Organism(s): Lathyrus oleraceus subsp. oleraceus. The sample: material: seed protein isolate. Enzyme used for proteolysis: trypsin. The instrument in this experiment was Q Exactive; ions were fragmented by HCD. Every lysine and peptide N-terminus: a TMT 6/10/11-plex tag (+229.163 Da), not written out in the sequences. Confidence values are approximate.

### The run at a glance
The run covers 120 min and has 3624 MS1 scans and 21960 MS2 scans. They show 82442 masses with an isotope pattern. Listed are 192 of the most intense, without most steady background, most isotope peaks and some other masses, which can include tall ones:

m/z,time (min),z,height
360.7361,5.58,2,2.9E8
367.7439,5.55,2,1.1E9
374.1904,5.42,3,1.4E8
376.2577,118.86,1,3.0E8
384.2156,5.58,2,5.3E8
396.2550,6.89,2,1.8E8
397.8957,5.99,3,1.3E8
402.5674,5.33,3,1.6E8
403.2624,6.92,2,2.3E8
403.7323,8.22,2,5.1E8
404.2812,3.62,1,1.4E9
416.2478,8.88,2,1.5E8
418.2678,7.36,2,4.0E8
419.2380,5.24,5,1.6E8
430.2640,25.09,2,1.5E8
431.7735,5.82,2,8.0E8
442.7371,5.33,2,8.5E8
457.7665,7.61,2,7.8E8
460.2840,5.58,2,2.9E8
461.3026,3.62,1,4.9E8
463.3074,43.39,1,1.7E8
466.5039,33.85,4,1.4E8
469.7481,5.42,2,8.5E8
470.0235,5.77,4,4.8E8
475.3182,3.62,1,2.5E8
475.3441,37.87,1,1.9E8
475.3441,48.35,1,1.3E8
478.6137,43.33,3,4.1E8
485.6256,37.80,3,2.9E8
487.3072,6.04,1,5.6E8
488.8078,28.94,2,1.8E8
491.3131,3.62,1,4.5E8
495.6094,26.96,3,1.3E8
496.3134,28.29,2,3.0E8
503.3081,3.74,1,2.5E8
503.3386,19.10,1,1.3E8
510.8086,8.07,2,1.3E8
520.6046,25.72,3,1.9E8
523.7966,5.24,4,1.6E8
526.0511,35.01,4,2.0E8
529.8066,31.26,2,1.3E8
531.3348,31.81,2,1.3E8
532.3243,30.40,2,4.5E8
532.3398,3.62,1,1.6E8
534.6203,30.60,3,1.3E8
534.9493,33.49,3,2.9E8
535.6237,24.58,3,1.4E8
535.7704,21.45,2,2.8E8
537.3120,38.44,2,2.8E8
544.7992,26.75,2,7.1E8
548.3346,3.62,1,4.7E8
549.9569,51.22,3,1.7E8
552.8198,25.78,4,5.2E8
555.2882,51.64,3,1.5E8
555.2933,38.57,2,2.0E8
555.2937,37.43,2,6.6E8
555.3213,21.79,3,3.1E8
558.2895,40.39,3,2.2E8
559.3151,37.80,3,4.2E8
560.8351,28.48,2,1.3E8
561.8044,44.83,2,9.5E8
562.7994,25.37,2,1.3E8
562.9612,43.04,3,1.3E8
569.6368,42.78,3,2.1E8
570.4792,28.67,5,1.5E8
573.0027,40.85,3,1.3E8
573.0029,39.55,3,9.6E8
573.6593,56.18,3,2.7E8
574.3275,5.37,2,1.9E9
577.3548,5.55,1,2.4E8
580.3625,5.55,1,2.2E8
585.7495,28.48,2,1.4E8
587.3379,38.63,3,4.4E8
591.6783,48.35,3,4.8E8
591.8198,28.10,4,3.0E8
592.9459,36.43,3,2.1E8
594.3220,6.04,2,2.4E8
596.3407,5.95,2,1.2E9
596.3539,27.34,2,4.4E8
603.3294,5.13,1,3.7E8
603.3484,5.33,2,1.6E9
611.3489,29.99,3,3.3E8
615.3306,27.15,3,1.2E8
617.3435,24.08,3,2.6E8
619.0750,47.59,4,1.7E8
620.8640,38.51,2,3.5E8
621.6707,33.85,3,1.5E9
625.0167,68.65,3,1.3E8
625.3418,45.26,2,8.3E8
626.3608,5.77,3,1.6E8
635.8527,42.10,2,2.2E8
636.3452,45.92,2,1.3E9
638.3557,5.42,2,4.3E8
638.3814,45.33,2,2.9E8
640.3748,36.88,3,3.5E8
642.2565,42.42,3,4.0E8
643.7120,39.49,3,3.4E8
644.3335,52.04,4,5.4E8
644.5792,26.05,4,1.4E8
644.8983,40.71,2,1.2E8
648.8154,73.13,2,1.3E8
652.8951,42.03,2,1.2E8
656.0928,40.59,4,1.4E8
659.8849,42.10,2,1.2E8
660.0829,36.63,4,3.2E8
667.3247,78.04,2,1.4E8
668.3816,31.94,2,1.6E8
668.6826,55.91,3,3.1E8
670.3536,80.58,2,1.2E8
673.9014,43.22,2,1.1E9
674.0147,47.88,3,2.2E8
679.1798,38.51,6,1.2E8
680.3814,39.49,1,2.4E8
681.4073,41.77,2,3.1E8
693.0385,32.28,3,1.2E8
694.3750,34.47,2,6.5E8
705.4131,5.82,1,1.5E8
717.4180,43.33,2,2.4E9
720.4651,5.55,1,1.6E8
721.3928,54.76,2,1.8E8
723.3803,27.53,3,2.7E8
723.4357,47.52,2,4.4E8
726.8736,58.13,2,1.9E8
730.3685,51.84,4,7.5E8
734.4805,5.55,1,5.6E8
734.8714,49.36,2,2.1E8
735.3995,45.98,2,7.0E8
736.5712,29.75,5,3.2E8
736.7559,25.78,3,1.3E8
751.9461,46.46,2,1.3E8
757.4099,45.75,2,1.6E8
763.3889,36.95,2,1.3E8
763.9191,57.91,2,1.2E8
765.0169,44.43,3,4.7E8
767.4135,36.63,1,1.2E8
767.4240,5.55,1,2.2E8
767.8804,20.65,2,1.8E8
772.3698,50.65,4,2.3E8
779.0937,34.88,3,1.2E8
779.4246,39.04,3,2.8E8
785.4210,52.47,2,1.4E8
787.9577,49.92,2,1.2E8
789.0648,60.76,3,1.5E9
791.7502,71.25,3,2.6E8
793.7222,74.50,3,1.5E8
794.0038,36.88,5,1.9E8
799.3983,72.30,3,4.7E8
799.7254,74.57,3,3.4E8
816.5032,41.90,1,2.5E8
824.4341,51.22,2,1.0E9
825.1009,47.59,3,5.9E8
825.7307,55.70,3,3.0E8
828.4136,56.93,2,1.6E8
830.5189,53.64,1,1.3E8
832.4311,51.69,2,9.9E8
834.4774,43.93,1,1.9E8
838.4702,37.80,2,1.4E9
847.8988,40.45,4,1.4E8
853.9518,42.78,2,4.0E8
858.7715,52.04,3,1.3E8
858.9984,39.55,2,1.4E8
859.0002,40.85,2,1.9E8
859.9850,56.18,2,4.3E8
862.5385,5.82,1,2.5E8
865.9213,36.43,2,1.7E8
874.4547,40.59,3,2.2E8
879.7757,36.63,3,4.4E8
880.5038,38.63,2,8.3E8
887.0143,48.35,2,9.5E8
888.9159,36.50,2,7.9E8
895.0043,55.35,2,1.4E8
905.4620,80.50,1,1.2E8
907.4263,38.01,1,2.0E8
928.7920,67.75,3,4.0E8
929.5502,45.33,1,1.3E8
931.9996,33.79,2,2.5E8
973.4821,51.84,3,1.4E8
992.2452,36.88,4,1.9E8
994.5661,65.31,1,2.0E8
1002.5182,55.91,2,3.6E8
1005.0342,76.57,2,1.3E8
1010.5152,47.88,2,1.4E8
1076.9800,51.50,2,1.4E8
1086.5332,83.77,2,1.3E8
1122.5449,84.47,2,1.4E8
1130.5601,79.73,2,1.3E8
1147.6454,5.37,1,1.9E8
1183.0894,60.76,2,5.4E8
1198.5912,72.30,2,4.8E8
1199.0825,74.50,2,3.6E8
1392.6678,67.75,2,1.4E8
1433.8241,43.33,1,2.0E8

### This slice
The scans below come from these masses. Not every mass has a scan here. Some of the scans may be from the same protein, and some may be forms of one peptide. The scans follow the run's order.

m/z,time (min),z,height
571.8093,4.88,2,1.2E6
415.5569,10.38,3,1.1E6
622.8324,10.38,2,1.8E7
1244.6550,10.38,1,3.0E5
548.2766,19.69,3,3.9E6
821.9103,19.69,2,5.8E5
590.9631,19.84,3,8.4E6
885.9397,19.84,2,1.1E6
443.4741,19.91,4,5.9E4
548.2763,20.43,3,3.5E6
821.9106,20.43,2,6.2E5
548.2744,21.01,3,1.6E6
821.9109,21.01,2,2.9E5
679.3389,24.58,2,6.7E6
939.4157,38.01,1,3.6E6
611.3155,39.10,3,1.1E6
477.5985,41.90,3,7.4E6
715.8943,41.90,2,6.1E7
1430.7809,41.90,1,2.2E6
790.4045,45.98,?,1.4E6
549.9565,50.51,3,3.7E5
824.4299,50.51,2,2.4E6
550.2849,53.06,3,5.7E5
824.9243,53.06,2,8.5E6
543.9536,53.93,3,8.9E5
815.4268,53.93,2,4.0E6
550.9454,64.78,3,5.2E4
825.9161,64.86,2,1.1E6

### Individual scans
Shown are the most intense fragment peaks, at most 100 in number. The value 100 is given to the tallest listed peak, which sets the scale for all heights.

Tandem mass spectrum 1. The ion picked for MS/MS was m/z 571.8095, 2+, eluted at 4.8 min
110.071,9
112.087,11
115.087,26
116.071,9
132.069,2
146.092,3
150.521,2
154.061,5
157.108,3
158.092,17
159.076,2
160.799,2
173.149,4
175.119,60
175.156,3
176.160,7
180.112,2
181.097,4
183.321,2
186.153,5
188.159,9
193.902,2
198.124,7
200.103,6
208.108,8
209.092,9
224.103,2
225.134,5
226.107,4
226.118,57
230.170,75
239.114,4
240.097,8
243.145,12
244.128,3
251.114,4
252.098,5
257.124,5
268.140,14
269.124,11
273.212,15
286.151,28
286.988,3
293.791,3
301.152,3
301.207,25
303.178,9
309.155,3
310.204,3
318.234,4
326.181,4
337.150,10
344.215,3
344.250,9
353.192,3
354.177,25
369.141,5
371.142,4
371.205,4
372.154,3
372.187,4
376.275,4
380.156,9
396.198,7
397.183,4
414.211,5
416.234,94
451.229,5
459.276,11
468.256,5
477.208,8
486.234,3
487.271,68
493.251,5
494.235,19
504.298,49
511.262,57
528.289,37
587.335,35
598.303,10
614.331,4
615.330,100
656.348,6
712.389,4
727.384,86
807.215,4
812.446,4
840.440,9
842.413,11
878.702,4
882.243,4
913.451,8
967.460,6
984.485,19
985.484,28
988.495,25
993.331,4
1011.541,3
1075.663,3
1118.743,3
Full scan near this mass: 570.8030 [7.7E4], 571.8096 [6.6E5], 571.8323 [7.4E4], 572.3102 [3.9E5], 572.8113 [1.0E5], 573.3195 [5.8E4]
Proposed sequence: ADAQPQQR
Assignment confidence: high, 99%
Source protein: Vicilin (P13918)
Explained peaks: b4 at 615.330, b2 at 416.234, y6 at 727.384, intact tag at 230.170, b3 at 487.271, y1 at 175.119, y4-NH3 at 511.262, internal QP at 226.118, y4 at 528.289, a4 at 587.335, y2-NH3 at 286.151, internal QPQ at 354.177, b1 at 301.207, y1-NH3 at 158.092, a1 at 273.212, y7 at 842.413, imm R-NH3 at 112.087, a3 at 459.276, b4-NH3 at 598.303, y2 at 303.178, b6 at 840.440, internal QP-CO at 198.124, internal AQ at 200.103, y5 at 656.348, internal QQ at 257.124, y3-NH3 at 414.211, a6 at 812.446, b5 at 712.389, y1-H2O at 157.108

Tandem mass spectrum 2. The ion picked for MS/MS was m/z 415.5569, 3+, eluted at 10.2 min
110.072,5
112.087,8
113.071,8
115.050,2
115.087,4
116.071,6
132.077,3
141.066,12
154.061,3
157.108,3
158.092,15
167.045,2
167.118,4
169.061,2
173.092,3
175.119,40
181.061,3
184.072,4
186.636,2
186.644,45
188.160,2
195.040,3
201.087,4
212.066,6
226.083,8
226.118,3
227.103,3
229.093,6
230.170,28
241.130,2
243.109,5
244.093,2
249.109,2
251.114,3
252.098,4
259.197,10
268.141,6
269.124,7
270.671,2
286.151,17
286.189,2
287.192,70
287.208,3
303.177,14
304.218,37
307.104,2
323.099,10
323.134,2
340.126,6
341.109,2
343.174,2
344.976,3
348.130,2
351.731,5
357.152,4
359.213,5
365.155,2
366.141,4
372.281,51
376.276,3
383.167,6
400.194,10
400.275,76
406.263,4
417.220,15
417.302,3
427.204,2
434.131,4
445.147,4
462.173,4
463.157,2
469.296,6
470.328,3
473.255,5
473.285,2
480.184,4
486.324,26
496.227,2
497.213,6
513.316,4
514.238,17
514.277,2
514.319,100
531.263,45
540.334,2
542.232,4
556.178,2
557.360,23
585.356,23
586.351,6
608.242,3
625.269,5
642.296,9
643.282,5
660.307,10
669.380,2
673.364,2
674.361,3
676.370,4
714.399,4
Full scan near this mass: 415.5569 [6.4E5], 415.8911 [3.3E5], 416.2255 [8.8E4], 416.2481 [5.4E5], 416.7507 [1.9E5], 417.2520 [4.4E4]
Proposed sequence: GINAENNQR
Assignment confidence: high, 99%
Source protein: Vicilin (P13918)
Explained peaks: b3 at 514.319, b2 at 400.275, b1 at 287.192, a2 at 372.281, y4 at 531.263, y1 at 175.119, intact tag at 230.170, a3 at 486.324, a4 at 557.360, b4 at 585.356, y2-NH3 at 286.151, y4-NH3 at 514.238, y1-NH3 at 158.092, y3 at 417.220, y2 at 303.177, a1 at 259.197, y3-NH3 at 400.194, y5 at 660.307, y5-H2O at 642.296, internal EN-H2O at 226.083, imm R-NH3 at 112.087, internal NN at 229.093, internal NQ at 243.109, y5-NH3 at 643.282, internal AE at 201.087, internal NNQ at 357.152, b5 at 714.399, y1-H2O at 157.108, internal AE-CO at 173.092, internal EN at 244.093

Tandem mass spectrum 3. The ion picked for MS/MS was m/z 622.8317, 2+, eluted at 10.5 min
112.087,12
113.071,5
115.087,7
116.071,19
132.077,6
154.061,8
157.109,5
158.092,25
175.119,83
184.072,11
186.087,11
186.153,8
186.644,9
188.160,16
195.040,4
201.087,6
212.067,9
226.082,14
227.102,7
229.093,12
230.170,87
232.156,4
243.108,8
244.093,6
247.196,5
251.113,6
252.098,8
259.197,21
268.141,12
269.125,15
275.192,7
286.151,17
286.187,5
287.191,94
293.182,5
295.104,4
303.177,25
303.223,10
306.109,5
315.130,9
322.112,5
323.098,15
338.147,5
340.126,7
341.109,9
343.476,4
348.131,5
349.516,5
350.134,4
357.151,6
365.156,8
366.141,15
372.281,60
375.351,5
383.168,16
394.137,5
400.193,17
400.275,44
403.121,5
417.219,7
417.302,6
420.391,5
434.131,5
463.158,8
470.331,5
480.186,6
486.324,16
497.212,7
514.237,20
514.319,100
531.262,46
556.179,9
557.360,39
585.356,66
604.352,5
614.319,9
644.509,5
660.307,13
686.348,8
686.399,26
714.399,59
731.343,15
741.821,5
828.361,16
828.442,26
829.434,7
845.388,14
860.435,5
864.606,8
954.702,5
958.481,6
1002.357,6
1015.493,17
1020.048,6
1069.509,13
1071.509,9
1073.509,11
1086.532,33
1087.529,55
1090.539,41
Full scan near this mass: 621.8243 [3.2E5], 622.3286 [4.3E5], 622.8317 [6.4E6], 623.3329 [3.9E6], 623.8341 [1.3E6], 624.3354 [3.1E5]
The same neutral mass as scan 2, at another charge and at about the same time. Recurring here: scan 2's b3, b4, b5, y1, y2, y3, y4 and y5.
Proposed sequence: GINAENNQR
Assignment confidence: high, 99%
Source protein: Vicilin (P13918)
Explained peaks: b3 at 514.319, b1 at 287.191, intact tag at 230.170, y1 at 175.119, b4 at 585.356, a2 at 372.281, b5 at 714.399, y4 at 531.262, b2 at 400.275, a4 at 557.360, b6 at 828.442, a5 at 686.399, y2 at 303.177, y1-NH3 at 158.092, a1 at 259.197, y4-NH3 at 514.237, y2-NH3 at 286.151, y3-NH3 at 400.193, y7-NH3 at 828.361, a3 at 486.324, y6 at 731.343, y7 at 845.388, internal EN-H2O at 226.082, y5 at 660.307, imm R-NH3 at 112.087, internal NN at 229.093, internal NA at 186.087, internal NAE at 315.130, prec-NH3^2 at 614.319, internal NQ at 243.108, y3 at 417.219, internal NNQ at 357.151, internal AE at 201.087, internal EN at 244.093, y1-H2O at 157.109

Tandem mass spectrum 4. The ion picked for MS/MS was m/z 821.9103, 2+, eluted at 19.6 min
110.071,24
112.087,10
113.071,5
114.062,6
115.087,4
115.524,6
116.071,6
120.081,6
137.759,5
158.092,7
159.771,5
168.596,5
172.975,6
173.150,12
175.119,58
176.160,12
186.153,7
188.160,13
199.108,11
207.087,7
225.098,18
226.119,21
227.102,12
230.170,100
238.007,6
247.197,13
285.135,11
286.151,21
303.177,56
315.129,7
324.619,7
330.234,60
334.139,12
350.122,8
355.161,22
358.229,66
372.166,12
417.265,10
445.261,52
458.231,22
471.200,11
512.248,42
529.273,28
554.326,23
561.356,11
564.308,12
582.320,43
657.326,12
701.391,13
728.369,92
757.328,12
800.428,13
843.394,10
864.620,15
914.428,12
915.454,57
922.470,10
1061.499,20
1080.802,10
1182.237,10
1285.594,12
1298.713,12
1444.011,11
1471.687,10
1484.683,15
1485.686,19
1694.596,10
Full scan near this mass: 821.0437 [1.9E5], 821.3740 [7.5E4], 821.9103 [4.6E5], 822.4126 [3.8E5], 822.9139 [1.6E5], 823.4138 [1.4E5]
Proposed sequence: QSHFADAQPQ[Deamidated]QR
Assignment confidence: fairly high, 95%
Source protein: Vicilin (P13918)
Explained peaks: intact tag at 230.170, y6 at 728.369, b1 at 358.229, a1 at 330.234, y1 at 175.119, b6 at 915.454, y2 at 303.177, b2 at 445.261, b3 at 582.320, y4-NH3 at 512.248, y4 at 529.273, imm H at 110.071, a3 at 554.326, internal QPQ[Deamidated] at 355.161, b6^2 at 458.231, y2-NH3 at 286.151, internal QP at 226.119, y9 at 1061.499, internal SH at 225.098, b5 at 800.428, internal SHF at 372.166, y8 at 914.428, internal FAD at 334.139, y11 at 1285.594, b3-H2O at 564.308, y5 at 657.326, internal PQ[Deamidated] at 227.102, internal PQ[Deamidated]-CO at 199.108, internal HFAD at 471.200, internal HF at 285.135, imm R-NH3 at 112.087, y7 at 843.394, a2 at 417.265, y1-NH3 at 158.092, internal DAQ at 315.129, internal SH-H2O at 207.087, imm F at 120.081

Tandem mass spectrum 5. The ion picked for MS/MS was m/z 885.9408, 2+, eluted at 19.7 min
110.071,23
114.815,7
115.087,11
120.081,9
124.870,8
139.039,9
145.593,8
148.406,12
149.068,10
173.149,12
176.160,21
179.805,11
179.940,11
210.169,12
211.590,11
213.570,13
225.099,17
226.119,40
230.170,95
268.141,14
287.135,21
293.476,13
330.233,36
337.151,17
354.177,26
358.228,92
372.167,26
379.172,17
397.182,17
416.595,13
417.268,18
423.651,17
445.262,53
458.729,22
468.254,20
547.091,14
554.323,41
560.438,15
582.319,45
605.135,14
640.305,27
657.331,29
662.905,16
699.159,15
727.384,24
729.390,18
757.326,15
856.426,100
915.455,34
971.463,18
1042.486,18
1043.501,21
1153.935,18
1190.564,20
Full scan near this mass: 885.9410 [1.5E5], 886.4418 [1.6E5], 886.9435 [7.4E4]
Relative to scan 4, this peptide measures about 128.06 Da heavier. Recurring here: scan 4's b1, b2, b3 and b6. Shifted by that mass: scan 4's y4 to 657.331 (y5 here), y6 to 856.426 (y7 here), y7 to 971.463 (y8 here), y8 to 1042.486 (y9 here).
Proposed sequence: QSHFADAQPQQRE
Assignment confidence: high, 99%
Source protein: Vicilin (P13918)
Explained peaks: y7 at 856.426, intact tag at 230.170, b1 at 358.228, b2 at 445.262, b3 at 582.319, a3 at 554.323, internal QP at 226.119, a1 at 330.233, b6 at 915.455, y5 at 657.331, y5-NH3 at 640.305, internal SHF at 372.167, internal QPQ at 354.177, imm H at 110.071, y2-NH3 at 287.135, a2 at 417.268, b4 at 729.390, y9 at 1042.486, y8 at 971.463, internal SH at 225.099, imm F at 120.081

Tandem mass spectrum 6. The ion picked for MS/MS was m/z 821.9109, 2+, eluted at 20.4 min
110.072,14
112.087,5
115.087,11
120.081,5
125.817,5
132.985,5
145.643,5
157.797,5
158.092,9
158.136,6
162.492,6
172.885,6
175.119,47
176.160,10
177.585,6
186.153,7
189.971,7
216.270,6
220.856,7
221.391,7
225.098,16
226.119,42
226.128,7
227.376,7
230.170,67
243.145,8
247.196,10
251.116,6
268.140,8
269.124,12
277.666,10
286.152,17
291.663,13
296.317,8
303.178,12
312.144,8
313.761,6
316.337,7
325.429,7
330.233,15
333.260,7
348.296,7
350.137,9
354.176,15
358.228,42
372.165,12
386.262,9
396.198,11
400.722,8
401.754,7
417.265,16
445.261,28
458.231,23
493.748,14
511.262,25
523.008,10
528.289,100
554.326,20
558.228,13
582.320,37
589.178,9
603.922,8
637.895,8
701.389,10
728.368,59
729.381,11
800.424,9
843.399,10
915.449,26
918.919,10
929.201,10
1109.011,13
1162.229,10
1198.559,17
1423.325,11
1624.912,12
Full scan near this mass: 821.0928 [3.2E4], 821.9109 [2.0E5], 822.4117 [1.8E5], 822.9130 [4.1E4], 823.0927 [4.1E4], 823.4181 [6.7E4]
Same precursor as scan 4. A modification may sit on another residue here, which would move the fragments between the two sites. Recurring here: that scan's b3, b5, b6, b6^2, y1, y2, y6 and y7.
Proposed sequence: QSHFADAQ[Deamidated]PQQR
Assignment confidence: high, 98%
Source protein: Vicilin (P13918)
Explained peaks: y4 at 528.289, intact tag at 230.170, y6 at 728.368, y1 at 175.119, b1 at 358.228, internal PQ at 226.119, b3 at 582.320, b2 at 445.261, b6 at 915.449, y4-NH3 at 511.262, b6^2 at 458.231, a3 at 554.326, y10 at 1198.559, y2-NH3 at 286.152, a2 at 417.265, internal SH at 225.098, a1 at 330.233, internal PQQ at 354.176, b7^2 at 493.748, imm H at 110.072, internal SHF at 372.165, y2 at 303.178, b4 at 729.381, a4 at 701.389, y7 at 843.399, b5 at 800.424, y1-NH3 at 158.092, imm F at 120.081, imm R-NH3 at 112.087

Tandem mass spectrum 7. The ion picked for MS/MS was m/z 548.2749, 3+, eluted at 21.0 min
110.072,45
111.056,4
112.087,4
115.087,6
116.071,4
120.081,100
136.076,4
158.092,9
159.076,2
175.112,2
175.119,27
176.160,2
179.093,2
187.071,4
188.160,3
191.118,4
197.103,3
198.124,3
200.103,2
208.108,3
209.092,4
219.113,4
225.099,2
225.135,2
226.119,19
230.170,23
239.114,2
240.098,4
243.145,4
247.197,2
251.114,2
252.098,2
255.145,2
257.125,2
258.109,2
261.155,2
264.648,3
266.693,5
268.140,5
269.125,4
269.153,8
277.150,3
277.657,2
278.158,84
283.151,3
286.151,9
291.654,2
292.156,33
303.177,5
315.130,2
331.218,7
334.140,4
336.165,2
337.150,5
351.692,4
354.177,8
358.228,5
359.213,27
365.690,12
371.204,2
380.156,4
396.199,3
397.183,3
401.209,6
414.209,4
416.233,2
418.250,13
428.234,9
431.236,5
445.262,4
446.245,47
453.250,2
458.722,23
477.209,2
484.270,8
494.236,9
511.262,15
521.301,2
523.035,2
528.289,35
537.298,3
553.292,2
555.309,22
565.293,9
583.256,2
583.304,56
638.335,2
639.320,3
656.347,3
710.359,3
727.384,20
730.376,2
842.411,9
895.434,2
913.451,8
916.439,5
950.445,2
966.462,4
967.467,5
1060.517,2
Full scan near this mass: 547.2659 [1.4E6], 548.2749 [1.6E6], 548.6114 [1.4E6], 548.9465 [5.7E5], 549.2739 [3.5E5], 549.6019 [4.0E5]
Same neutral mass as scan 6, in a different charge state. A modification may sit on another residue here, which would move the fragments between the two sites. Recurring here: that scan's y1, y2 and y4.
Proposed sequence: Q[Deamidated]SHFADAQPQQR
Assignment confidence: high, 98%
Source protein: Vicilin (P13918)
Explained peaks: imm F at 120.081, b3 at 583.304, b2 at 446.245, imm H at 110.072, y4 at 528.289, b3^2 at 292.156, b1 at 359.213, y1 at 175.119, b6^2 at 458.722, intact tag at 230.170, a3 at 555.309, y6 at 727.384, internal QP at 226.119, y4-NH3 at 511.262, a2 at 418.250, b4^2 at 365.690, y7 at 842.411, y1-NH3 at 158.092, b3-H2O at 565.293, b7^2 at 494.236, y2-NH3 at 286.151, b2-H2O at 428.234, y9^3 at 354.177, y8 at 913.451, a1 at 331.218, b5^2 at 401.209, y2 at 303.177, y3 at 431.236, b6 at 916.439, internal FAD at 334.140, y3-NH3 at 414.209, imm R-NH3 at 112.087, internal AD at 187.071, internal FA at 219.113, internal FA-CO at 191.118, y4^2 at 264.648, y5 at 656.347, internal SH-CO at 197.103, y5-NH3 at 639.320, internal QP-CO at 198.124, y6-NH3 at 710.359, b3-H2O^2 at 283.151, internal SH at 225.099, internal AQ at 200.103, internal QQ at 257.125, internal AD-CO at 159.076, y8-H2O at 895.434, b4 at 730.376, internal ADA at 258.109, y9 at 1060.517, internal DAQ at 315.130

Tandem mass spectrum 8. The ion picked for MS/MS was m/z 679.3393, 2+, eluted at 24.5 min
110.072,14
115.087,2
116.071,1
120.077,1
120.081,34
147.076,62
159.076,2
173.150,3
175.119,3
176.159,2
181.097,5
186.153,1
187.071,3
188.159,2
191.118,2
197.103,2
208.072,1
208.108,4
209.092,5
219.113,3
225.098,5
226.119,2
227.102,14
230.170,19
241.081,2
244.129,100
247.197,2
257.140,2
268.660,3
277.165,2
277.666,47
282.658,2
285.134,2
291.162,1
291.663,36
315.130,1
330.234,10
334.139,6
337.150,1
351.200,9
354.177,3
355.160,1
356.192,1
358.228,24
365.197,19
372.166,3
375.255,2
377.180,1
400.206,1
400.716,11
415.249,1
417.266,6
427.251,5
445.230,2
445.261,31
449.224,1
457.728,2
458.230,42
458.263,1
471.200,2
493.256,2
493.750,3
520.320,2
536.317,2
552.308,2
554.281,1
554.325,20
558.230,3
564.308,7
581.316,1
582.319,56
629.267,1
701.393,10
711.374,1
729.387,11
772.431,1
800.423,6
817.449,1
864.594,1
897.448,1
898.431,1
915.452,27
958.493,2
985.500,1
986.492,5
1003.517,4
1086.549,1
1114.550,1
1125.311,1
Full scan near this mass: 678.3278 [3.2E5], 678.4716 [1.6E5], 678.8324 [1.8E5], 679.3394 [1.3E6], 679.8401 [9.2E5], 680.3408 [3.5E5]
Relative to scan 5, the neutral mass is about 413.20 Da lighter. Shared peaks include that scan's b1, b2, b3, b4 and b6. Shifted by that mass: that scan's y5 to 244.129 (y2 here).
Proposed sequence: QSHFADAQPQ
Assignment confidence: high, 99%
Source protein: Vicilin (P13918)
Explained peaks: y2 at 244.129, y1 at 147.076, b3 at 582.319, b6^2 at 458.230, imm F at 120.081, b2 at 445.261, b6 at 915.452, b1 at 358.228, a3 at 554.325, intact tag at 230.170, imm H at 110.072, y2-NH3 at 227.102, b5^2 at 400.716, b4 at 729.387, a1 at 330.234, a4 at 701.393, b3-H2O at 564.308, internal FAD at 334.139, a2 at 417.266, b5 at 800.423, b7 at 986.492, internal SH at 225.098, b2-H2O at 427.251, internal FA at 219.113, internal AD at 187.071, y3-H2O at 354.177, internal SHF at 372.166, b7^2 at 493.750, internal AD-CO at 159.076, internal FA-CO at 191.118, a7 at 958.493, internal HFAD at 471.200, y2-H2O at 226.119, internal HF at 285.134, internal HF-CO at 257.140, internal SH-CO at 197.103, a8 at 1086.549, b6-NH3 at 898.431, y3-NH3 at 355.160, b6-H2O^2 at 449.224, b6-H2O at 897.448, b8 at 1114.550, b4-H2O at 711.374, a5 at 772.431, internal DAQ at 315.130

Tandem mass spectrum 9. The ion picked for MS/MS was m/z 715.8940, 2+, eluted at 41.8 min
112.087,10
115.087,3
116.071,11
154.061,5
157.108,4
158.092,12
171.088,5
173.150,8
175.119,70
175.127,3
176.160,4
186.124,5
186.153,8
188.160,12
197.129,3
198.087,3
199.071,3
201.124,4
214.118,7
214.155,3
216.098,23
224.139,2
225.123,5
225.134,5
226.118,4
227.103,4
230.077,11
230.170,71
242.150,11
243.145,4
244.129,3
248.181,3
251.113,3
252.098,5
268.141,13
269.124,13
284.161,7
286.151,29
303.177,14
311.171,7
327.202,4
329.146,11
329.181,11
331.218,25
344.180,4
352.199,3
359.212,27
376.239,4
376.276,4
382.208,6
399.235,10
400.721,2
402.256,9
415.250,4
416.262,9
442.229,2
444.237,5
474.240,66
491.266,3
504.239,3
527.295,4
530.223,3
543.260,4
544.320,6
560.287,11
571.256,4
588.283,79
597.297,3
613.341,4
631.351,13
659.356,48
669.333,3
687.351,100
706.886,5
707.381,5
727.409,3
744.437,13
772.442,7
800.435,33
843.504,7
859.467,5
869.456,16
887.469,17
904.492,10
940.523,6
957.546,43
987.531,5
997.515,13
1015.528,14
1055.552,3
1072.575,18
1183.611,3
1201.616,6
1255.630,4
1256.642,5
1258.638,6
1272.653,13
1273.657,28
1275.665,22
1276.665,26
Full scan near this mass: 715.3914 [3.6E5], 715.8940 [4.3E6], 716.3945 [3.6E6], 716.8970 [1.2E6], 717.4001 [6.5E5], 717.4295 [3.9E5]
Proposed sequence: EDNVISQIQR
Assignment confidence: high, 99%
Source protein: Vicilin (P13918)
Explained peaks: b4 at 687.351, b3 at 588.283, intact tag at 230.170, y1 at 175.119, b2 at 474.240, a4 at 659.356, y8 at 957.546, b5 at 800.435, y2-NH3 at 286.151, b1 at 359.212, a1 at 331.218, internal SQ at 216.098, y9 at 1072.575, b6 at 887.469, b6-H2O at 869.456, b7 at 1015.528, y2 at 303.177, y6 at 744.437, b7-H2O at 997.515, y5 at 631.351, y1-NH3 at 158.092, a3 at 560.287, internal DN at 230.077, internal ISQ at 329.181, internal DNV at 329.146, internal QI at 242.150, imm R-NH3 at 112.087, y3-NH3 at 399.235, y3 at 416.262, y7 at 843.504, internal ISQ-H2O at 311.171, a5 at 772.442, internal NV at 214.118, y4 at 544.320, y8-NH3 at 940.523, prec-NH3^2 at 707.381, prec-H2O^2 at 706.886, a7 at 987.531, a6 at 859.467, internal NV-CO at 186.124, y4-NH3 at 527.295, internal IS at 201.124, internal NVI at 327.202, y1-H2O at 157.108, b3-NH3 at 571.256, y5-H2O at 613.341, internal QI-CO at 214.155, y9-NH3 at 1055.552, internal SQ-H2O at 198.087, y6-NH3 at 727.409, internal DNVI at 442.229

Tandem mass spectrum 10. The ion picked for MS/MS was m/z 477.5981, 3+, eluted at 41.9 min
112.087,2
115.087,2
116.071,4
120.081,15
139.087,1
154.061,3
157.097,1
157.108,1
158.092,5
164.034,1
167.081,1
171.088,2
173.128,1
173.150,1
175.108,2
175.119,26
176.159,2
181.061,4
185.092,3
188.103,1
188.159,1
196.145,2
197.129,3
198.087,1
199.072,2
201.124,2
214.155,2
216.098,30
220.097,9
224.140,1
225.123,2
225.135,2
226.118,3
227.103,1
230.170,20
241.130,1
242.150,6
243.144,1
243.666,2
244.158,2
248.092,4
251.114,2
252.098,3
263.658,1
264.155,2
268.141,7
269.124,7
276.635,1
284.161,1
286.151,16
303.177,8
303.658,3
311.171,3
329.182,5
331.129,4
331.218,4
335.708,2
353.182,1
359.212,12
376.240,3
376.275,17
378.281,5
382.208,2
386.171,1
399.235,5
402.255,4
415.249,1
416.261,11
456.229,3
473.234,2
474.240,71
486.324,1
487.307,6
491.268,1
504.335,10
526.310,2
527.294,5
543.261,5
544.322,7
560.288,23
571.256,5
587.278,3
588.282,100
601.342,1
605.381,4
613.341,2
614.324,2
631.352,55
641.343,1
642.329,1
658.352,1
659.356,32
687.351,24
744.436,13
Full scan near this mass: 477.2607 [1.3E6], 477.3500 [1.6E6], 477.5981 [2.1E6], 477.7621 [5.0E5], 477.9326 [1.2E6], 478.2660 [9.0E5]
Same neutral mass as scan 9, at another charge and at about the same time. Recurring here: that scan's b3, b4, y1, y2, y3, y4, y5 and y6.
Proposed sequence: EDNVISQIQR
Assignment confidence: high, 99%
Source protein: Vicilin (P13918)
Explained peaks: b3 at 588.282, b2 at 474.240, y5 at 631.352, a4 at 659.356, internal SQ at 216.098, y1 at 175.119, b4 at 687.351, a3 at 560.288, intact tag at 230.170, y2-NH3 at 286.151, y6 at 744.436, b1 at 359.212, y3 at 416.261, y2 at 303.177, y4 at 544.322, internal QI at 242.150, internal ISQ at 329.182, b3-NH3 at 571.256, y4-NH3 at 527.294, y3-NH3 at 399.235, y1-NH3 at 158.092, a1 at 331.218, internal ISQ-H2O at 311.171, b2-H2O at 456.229, y5-NH3 at 614.324, imm R-NH3 at 112.087, internal QI-CO at 214.155, internal IS at 201.124, y5-H2O at 613.341, y4-H2O at 526.310, internal SQ-H2O at 198.087, internal SQ-CO at 188.103, internal IS-CO at 173.128, y1-H2O at 157.108

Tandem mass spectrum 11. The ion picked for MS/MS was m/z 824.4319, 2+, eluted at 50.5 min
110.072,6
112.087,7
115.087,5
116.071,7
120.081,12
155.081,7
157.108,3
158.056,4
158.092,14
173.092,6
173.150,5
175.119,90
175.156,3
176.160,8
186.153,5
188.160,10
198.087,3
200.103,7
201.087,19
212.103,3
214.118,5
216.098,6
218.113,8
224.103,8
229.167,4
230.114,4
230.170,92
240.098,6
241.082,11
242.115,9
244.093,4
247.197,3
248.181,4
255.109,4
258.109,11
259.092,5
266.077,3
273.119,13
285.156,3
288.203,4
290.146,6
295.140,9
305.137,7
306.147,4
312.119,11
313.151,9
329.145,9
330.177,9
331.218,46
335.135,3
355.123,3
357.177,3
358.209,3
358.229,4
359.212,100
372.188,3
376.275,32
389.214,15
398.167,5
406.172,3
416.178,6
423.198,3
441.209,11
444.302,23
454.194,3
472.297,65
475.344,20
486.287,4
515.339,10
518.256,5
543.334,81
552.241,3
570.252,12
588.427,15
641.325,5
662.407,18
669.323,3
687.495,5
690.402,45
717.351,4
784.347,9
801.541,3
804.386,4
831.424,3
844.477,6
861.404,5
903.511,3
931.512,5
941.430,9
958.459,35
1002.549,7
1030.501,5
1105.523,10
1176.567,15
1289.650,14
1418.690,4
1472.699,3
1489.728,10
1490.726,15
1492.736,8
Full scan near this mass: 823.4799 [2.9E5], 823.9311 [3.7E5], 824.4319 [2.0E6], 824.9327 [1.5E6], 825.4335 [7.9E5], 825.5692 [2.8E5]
Proposed sequence: ELAFPGSAQEVDR
Assignment confidence: high, 99%
Source protein: Vicilin (P13918)
Explained peaks: b1 at 359.212, intact tag at 230.170, y1 at 175.119, b3 at 543.334, b2 at 472.297, a1 at 331.218, b4 at 690.402, y9 at 958.459, a2 at 444.302, a4 at 662.407, y3 at 389.214, y11 at 1176.567, y1-NH3 at 158.092, y12 at 1289.650, y2-NH3 at 273.119, imm F at 120.081, internal PGSAQE at 570.252, internal PGSAQ at 441.209, internal QE at 258.109, y10 at 1105.523, a3 at 515.339, y9-NH3 at 941.430, internal AQE at 329.145, internal PGS at 242.115, internal PGSA at 313.151, internal PGS-H2O at 224.103, internal AQ at 200.103, imm R-NH3 at 112.087, internal PG at 155.081, b8 at 1002.549, internal QE-H2O at 240.098, internal SAQE at 416.178, b6 at 844.477, y2 at 290.146, internal GSA at 216.098, b7 at 931.512, y8 at 861.404, y4 at 518.256, y7 at 804.386, internal QE-CO at 230.114, y6 at 717.351, internal GSA-H2O at 198.087, y1-H2O at 157.108, y3-NH3 at 372.188, a7 at 903.511, internal QEV at 357.177

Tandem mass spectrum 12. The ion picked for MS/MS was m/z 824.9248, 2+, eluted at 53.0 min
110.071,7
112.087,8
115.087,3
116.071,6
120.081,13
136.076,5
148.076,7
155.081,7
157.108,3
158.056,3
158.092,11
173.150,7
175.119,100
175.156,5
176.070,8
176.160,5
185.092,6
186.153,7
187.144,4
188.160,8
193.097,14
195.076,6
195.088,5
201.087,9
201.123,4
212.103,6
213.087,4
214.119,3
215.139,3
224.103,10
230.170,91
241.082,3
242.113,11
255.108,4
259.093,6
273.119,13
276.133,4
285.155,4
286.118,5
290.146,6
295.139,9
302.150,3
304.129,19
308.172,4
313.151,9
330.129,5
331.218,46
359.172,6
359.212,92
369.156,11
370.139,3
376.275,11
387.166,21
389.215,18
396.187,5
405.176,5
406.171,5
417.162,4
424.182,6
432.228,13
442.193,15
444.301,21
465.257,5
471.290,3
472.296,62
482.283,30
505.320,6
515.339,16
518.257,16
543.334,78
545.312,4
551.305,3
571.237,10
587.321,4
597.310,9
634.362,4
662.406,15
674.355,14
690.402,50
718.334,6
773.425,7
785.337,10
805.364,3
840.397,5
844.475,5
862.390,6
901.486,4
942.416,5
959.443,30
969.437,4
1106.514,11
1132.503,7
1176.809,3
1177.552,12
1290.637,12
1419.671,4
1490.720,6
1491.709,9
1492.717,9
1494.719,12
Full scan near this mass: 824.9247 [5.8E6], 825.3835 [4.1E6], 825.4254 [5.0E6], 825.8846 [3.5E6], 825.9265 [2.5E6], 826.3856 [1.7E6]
Relative to scan 11, the neutral mass is about 0.99 Da heavier. Shared peaks include that scan's b2, b3, b4, b6, y1, y2, y3 and y4. Moved by the same mass: that scan's y6 to 718.334, y7 to 805.364, y8 to 862.390, y9 to 959.443, y10 to 1106.514.
Proposed sequence: ELAFPGSAQ[Deamidated]EVDR
Assignment confidence: high, 98%
Source protein: Vicilin (P13918)
Explained peaks: y1 at 175.119, b1 at 359.212, intact tag at 230.170, b3 at 543.334, b2 at 472.296, b4 at 690.402, a1 at 331.218, y9 at 959.443, a2 at 444.301, y3 at 389.215, y4 at 518.257, a3 at 515.339, internal PGSAQ[Deamidated] at 442.193, a4 at 662.406, imm F at 120.081, y2-NH3 at 273.119, y12 at 1290.637, y11 at 1177.552, y10 at 1106.514, internal PGS at 242.113, y1-NH3 at 158.092, internal PGS-H2O at 224.103, internal PGSAQ[Deamidated]E at 571.237, internal PGSA at 313.151, internal AQ[Deamidated] at 201.087, imm R-NH3 at 112.087, internal PG at 155.081, internal Q[Deamidated]E at 259.093, y2 at 290.146, y8 at 862.390, y6 at 718.334, y9-NH3 at 942.416, internal AQ[Deamidated]E at 330.129, b6 at 844.475, internal SAQ[Deamidated]E at 417.162, y1-H2O at 157.108, internal Q[Deamidated]E-H2O at 241.082, internal FPG at 302.150, y7 at 805.364

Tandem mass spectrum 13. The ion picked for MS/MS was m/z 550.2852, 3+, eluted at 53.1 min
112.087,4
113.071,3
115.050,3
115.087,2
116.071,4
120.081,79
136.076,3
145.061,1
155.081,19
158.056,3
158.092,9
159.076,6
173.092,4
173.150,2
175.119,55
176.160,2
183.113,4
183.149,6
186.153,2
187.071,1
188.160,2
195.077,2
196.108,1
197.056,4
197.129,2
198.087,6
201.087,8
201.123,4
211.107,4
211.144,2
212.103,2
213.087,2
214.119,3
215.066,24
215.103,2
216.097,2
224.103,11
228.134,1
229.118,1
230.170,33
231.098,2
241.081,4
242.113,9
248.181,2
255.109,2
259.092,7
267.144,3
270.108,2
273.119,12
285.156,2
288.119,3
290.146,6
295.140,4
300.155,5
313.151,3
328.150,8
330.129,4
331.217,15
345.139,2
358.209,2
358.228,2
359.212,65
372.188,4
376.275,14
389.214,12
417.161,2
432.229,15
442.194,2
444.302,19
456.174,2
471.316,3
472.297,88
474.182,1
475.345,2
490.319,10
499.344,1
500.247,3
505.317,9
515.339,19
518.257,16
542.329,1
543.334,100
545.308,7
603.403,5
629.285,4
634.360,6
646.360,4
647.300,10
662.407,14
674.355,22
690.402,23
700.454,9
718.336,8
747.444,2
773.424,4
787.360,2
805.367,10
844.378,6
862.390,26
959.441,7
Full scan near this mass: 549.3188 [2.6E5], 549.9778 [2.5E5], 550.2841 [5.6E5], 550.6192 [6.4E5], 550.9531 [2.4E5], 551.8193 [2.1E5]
The same neutral mass as scan 12, at another charge and at about the same time. Recurring here: scan 12's y1, y2, y3, y4, y6, y7, y8 and y9.
Proposed sequence: ELAFPGSAQ[Deamidated]EVDR
Assignment confidence: high, 99%
Source protein: Vicilin (P13918)
Explained peaks: b3 at 543.334, b2 at 472.297, imm F at 120.081, b1 at 359.212, y1 at 175.119, intact tag at 230.170, y8 at 862.390, b4 at 690.402, internal PG at 155.081, a2 at 444.302, a3 at 515.339, y4 at 518.257, a1 at 331.217, a4 at 662.407, y2-NH3 at 273.119, y3 at 389.214, internal PGS-H2O at 224.103, y5 at 647.300, y7 at 805.367, internal PGS at 242.113, y1-NH3 at 158.092, internal AQ[Deamidated] at 201.087, y6 at 718.336, internal Q[Deamidated]E at 259.092, y9 at 959.441, y8-H2O at 844.378, internal GSA-H2O at 198.087, y2 at 290.146, internal SA at 159.076, internal EV-CO at 201.123, imm R-NH3 at 112.087, internal AQ[Deamidated]E at 330.129, internal AQ[Deamidated]-CO at 173.092, y3-NH3 at 372.188, internal EV-H2O at 211.107, y5-H2O at 629.285, internal Q[Deamidated]E-H2O at 241.081, y4-H2O at 500.247, internal SAQ[Deamidated] at 288.119, internal PGSA at 313.151, internal SAQ[Deamidated]E at 417.161, internal Q[Deamidated]E-CO at 231.098, internal VD at 215.103, internal GSAQ[Deamidated] at 345.139, y7-H2O at 787.360, internal SAQ[Deamidated]-H2O at 270.108, internal PGSAQ[Deamidated] at 442.194, internal GSA at 216.097, internal EV at 229.118, internal GS at 145.061

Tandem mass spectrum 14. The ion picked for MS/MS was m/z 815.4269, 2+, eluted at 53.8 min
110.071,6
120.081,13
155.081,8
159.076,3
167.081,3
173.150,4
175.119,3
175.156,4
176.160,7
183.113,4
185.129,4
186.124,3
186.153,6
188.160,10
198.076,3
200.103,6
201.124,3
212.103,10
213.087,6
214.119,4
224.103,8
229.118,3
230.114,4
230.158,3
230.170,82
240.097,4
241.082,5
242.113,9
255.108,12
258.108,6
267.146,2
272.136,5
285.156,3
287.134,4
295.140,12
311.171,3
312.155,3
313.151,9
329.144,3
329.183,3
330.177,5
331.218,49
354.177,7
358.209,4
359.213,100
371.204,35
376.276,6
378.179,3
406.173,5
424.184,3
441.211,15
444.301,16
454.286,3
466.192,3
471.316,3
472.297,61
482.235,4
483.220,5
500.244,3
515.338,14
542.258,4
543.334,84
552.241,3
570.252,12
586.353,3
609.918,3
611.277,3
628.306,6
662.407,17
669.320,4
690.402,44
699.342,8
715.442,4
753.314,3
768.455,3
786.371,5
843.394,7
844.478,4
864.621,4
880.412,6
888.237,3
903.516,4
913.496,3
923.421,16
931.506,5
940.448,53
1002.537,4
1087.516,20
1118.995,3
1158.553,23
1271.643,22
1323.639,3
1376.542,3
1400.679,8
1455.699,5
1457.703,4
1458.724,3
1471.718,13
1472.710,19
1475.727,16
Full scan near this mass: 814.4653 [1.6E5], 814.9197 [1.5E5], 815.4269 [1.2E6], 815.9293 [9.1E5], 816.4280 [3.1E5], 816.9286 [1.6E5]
Against scan 11, the neutral mass is about 18.01 Da lighter. The peaks in common include that scan's b1, b2, b3, b4, b6, b7, b8 and y1. Moved by the same mass: that scan's y2 to 272.136, y3 to 371.204, y4 to 500.244, y6 to 699.342, y7 to 786.371.
Proposed sequence: ELAFPGSAQEVD[Dehydrated]R
Assignment confidence: fairly high, 85%
Source protein: Vicilin (P13918)
Explained peaks: b1 at 359.213, b3 at 543.334, intact tag at 230.170, b2 at 472.297, y9 at 940.448, a1 at 331.218, b4 at 690.402, y3 at 371.204, y11 at 1158.553, y12 at 1271.643, y10 at 1087.516, a4 at 662.407, a2 at 444.301, y9-NH3 at 923.421, internal PGSAQ at 441.211, a3 at 515.338, imm F at 120.081, y2-NH3 at 255.108, internal PGSAQE at 570.252, internal PGSA at 313.151, internal PGS at 242.113, y6 at 699.342, internal PG at 155.081, internal PGS-H2O at 224.103, y8 at 843.394, y3-NH3 at 354.177, internal AQ at 200.103, y5 at 628.306, internal QE at 258.108, y4-NH3 at 483.220, y7 at 786.371, b7 at 931.506, y2 at 272.136, internal QE-H2O at 240.097, b6 at 844.478, a7 at 903.516, internal SAQ at 287.134, b8 at 1002.537, y4-H2O at 482.235, internal QE-CO at 230.114, internal LA at 185.129, internal EV-CO at 201.124, y4 at 500.244, internal EV at 229.118, y5-NH3 at 611.277, internal SA at 159.076, y1 at 175.119, b2-H2O at 454.286, b7-H2O at 913.496, internal AQE at 329.144

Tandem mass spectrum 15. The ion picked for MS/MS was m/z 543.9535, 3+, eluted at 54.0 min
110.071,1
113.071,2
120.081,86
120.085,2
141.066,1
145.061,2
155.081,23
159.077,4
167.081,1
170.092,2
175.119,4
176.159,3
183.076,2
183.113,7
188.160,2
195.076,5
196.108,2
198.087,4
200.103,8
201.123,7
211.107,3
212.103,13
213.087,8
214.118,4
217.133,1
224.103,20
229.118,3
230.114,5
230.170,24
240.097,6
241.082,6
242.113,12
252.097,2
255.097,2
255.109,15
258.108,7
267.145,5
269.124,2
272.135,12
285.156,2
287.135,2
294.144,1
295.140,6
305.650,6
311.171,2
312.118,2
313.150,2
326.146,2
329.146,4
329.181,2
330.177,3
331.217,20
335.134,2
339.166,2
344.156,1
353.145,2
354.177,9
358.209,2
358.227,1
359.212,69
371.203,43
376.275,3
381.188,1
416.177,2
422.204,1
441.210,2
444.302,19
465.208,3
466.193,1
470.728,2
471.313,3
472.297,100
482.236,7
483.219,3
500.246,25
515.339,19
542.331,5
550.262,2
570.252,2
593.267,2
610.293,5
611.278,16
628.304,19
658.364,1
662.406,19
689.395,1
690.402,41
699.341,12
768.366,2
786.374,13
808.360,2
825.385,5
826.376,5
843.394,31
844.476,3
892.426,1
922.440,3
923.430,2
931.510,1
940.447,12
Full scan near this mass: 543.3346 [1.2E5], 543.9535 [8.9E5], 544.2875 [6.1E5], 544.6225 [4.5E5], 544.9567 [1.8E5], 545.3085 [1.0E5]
The same neutral mass as scan 14, in a different charge state and at about the same time. Recurring here: that scan's y2, y3, y4, y5, y6, y7, y8 and y9.
Proposed sequence: ELAFPGSAQEVD[Dehydrated]R
Assignment confidence: fairly high, 90%
Source protein: Vicilin (P13918)
Explained peaks: b2 at 472.297, imm F at 120.081, b1 at 359.212, y3 at 371.203, b4 at 690.402, y8 at 843.394, y4 at 500.246, intact tag at 230.170, internal PG at 155.081, a1 at 331.217, a4 at 662.406, a3 at 515.339, a2 at 444.302, y5 at 628.304, y5-NH3 at 611.278, y2-NH3 at 255.109, y7 at 786.374, y6 at 699.341, y9 at 940.447, y4-NH3^2 at 242.113, y2 at 272.135, y3-NH3 at 354.177, internal AQ at 200.103, y4-H2O at 482.236, internal QE at 258.108, internal EV-CO at 201.123, y5-H2O^2 at 305.650, internal QE-H2O at 240.097, y8-H2O at 825.385, y8-NH3 at 826.376, y5-H2O at 610.293, internal QE-CO at 230.114, y1 at 175.119, internal SA at 159.077, internal AQE at 329.146, y9-H2O at 922.440, internal EV-H2O at 211.107, b6 at 844.476, y4-NH3 at 483.219, internal EV at 229.118, y7-H2O at 768.366, internal PGSA at 313.150, y9^2 at 470.728, internal SAQ at 287.135, internal PGSAQ at 441.210, internal PGSAQE at 570.252, internal GS at 145.061, internal SAQE at 416.177, internal SAQ-H2O at 269.124, internal SA-H2O at 141.066, internal GSAQ at 344.156, b7 at 931.510, y8^2 at 422.204

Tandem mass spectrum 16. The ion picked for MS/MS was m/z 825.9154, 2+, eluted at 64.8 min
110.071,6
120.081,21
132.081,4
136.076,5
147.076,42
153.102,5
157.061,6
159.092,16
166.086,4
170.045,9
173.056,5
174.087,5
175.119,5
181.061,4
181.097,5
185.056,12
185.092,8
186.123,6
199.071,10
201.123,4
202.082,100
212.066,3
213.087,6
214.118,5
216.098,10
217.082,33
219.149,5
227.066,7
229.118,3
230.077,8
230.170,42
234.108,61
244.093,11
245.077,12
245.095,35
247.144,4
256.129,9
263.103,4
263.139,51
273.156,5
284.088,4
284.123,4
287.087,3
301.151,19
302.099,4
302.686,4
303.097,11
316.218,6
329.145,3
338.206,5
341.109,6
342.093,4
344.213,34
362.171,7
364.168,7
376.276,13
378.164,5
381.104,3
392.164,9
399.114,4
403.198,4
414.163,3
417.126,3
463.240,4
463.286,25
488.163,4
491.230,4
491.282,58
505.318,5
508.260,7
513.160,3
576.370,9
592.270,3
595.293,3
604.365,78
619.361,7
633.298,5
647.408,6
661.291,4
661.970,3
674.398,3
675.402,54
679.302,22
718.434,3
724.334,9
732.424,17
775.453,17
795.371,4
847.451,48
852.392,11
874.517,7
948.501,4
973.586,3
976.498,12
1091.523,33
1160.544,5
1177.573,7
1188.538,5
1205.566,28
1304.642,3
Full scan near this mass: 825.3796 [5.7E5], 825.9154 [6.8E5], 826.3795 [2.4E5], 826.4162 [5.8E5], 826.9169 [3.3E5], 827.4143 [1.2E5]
Proposed sequence: NFLAGDEDNVISQ
Assignment confidence: high, 99%
Source protein: Vicilin (P13918)
Explained peaks: internal DN-CO at 202.082, b3 at 604.365, y2 at 234.108, b2 at 491.282, b4 at 675.402, b6 at 847.451, y1 at 147.076, intact tag at 230.170, b1 at 344.213, b8 at 1091.523, y2-NH3 at 217.082, b9 at 1205.566, a2 at 463.286, imm F at 120.081, b5 at 732.424, b7 at 976.498, internal DE at 245.077, internal AGD at 244.093, y2-H2O at 216.098, a3 at 576.370, internal DN at 230.077, internal DE-H2O at 227.066, a9 at 1177.573, internal NV-CO at 186.123, a1 at 316.218, a4 at 647.408, internal GD at 173.056, b9-NH3 at 1188.538, y11 at 1160.544, internal NV at 214.118, internal IS at 201.123, a7 at 948.501, internal GDE-H2O at 284.088, internal GDE at 302.099, b10 at 1304.642, internal GDED at 417.126, internal DNV at 329.145

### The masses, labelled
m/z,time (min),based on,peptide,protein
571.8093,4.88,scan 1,ADAQPQQR,Vicilin (P13918)
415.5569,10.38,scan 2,GINAENNQR,Vicilin (P13918)
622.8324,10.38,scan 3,GINAENNQR,Vicilin (P13918)
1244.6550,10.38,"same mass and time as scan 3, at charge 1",GINAENNQR,Vicilin (P13918)
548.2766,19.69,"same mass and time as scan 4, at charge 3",QSHFADAQPQ[Deamidated]QR,Vicilin (P13918)
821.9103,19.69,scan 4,QSHFADAQPQ[Deamidated]QR,Vicilin (P13918)
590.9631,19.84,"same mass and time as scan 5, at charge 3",QSHFADAQPQQRE,Vicilin (P13918)
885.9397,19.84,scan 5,QSHFADAQPQQRE,Vicilin (P13918)
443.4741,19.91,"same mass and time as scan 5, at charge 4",QSHFADAQPQQRE,Vicilin (P13918)
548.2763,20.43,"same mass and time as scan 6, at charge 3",QSHFADAQ[Deamidated]PQQR,Vicilin (P13918)
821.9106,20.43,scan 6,QSHFADAQ[Deamidated]PQQR,Vicilin (P13918)
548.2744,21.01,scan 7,Q[Deamidated]SHFADAQPQQR,Vicilin (P13918)
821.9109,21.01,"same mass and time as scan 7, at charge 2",Q[Deamidated]SHFADAQPQQR,Vicilin (P13918)
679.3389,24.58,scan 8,QSHFADAQPQ,Vicilin (P13918)
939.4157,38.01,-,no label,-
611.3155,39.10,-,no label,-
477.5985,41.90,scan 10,EDNVISQIQR,Vicilin (P13918)
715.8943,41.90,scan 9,EDNVISQIQR,Vicilin (P13918)
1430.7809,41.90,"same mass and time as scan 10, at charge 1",EDNVISQIQR,Vicilin (P13918)
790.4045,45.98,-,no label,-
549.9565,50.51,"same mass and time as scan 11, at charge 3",ELAFPGSAQEVDR,Vicilin (P13918)
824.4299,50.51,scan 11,ELAFPGSAQEVDR,Vicilin (P13918)
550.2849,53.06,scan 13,ELAFPGSAQ[Deamidated]EVDR,Vicilin (P13918)
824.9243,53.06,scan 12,ELAFPGSAQ[Deamidated]EVDR,Vicilin (P13918)
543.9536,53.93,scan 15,ELAFPGSAQEVD[Dehydrated]R,Vicilin (P13918)
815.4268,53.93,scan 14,ELAFPGSAQEVD[Dehydrated]R,Vicilin (P13918)
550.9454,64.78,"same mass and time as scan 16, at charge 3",NFLAGDEDNVISQ,Vicilin (P13918)
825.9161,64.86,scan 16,NFLAGDEDNVISQ,Vicilin (P13918)

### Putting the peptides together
- Scans 1, 2, 3, 4, 5, 6, 7, 8, 9, 10, 11, 12, 13, 14, 15 and 16: 8 peptides of Vicilin (P13918). These scans cover residues 387-411, 415-427 and 434-446 of its 459 residues.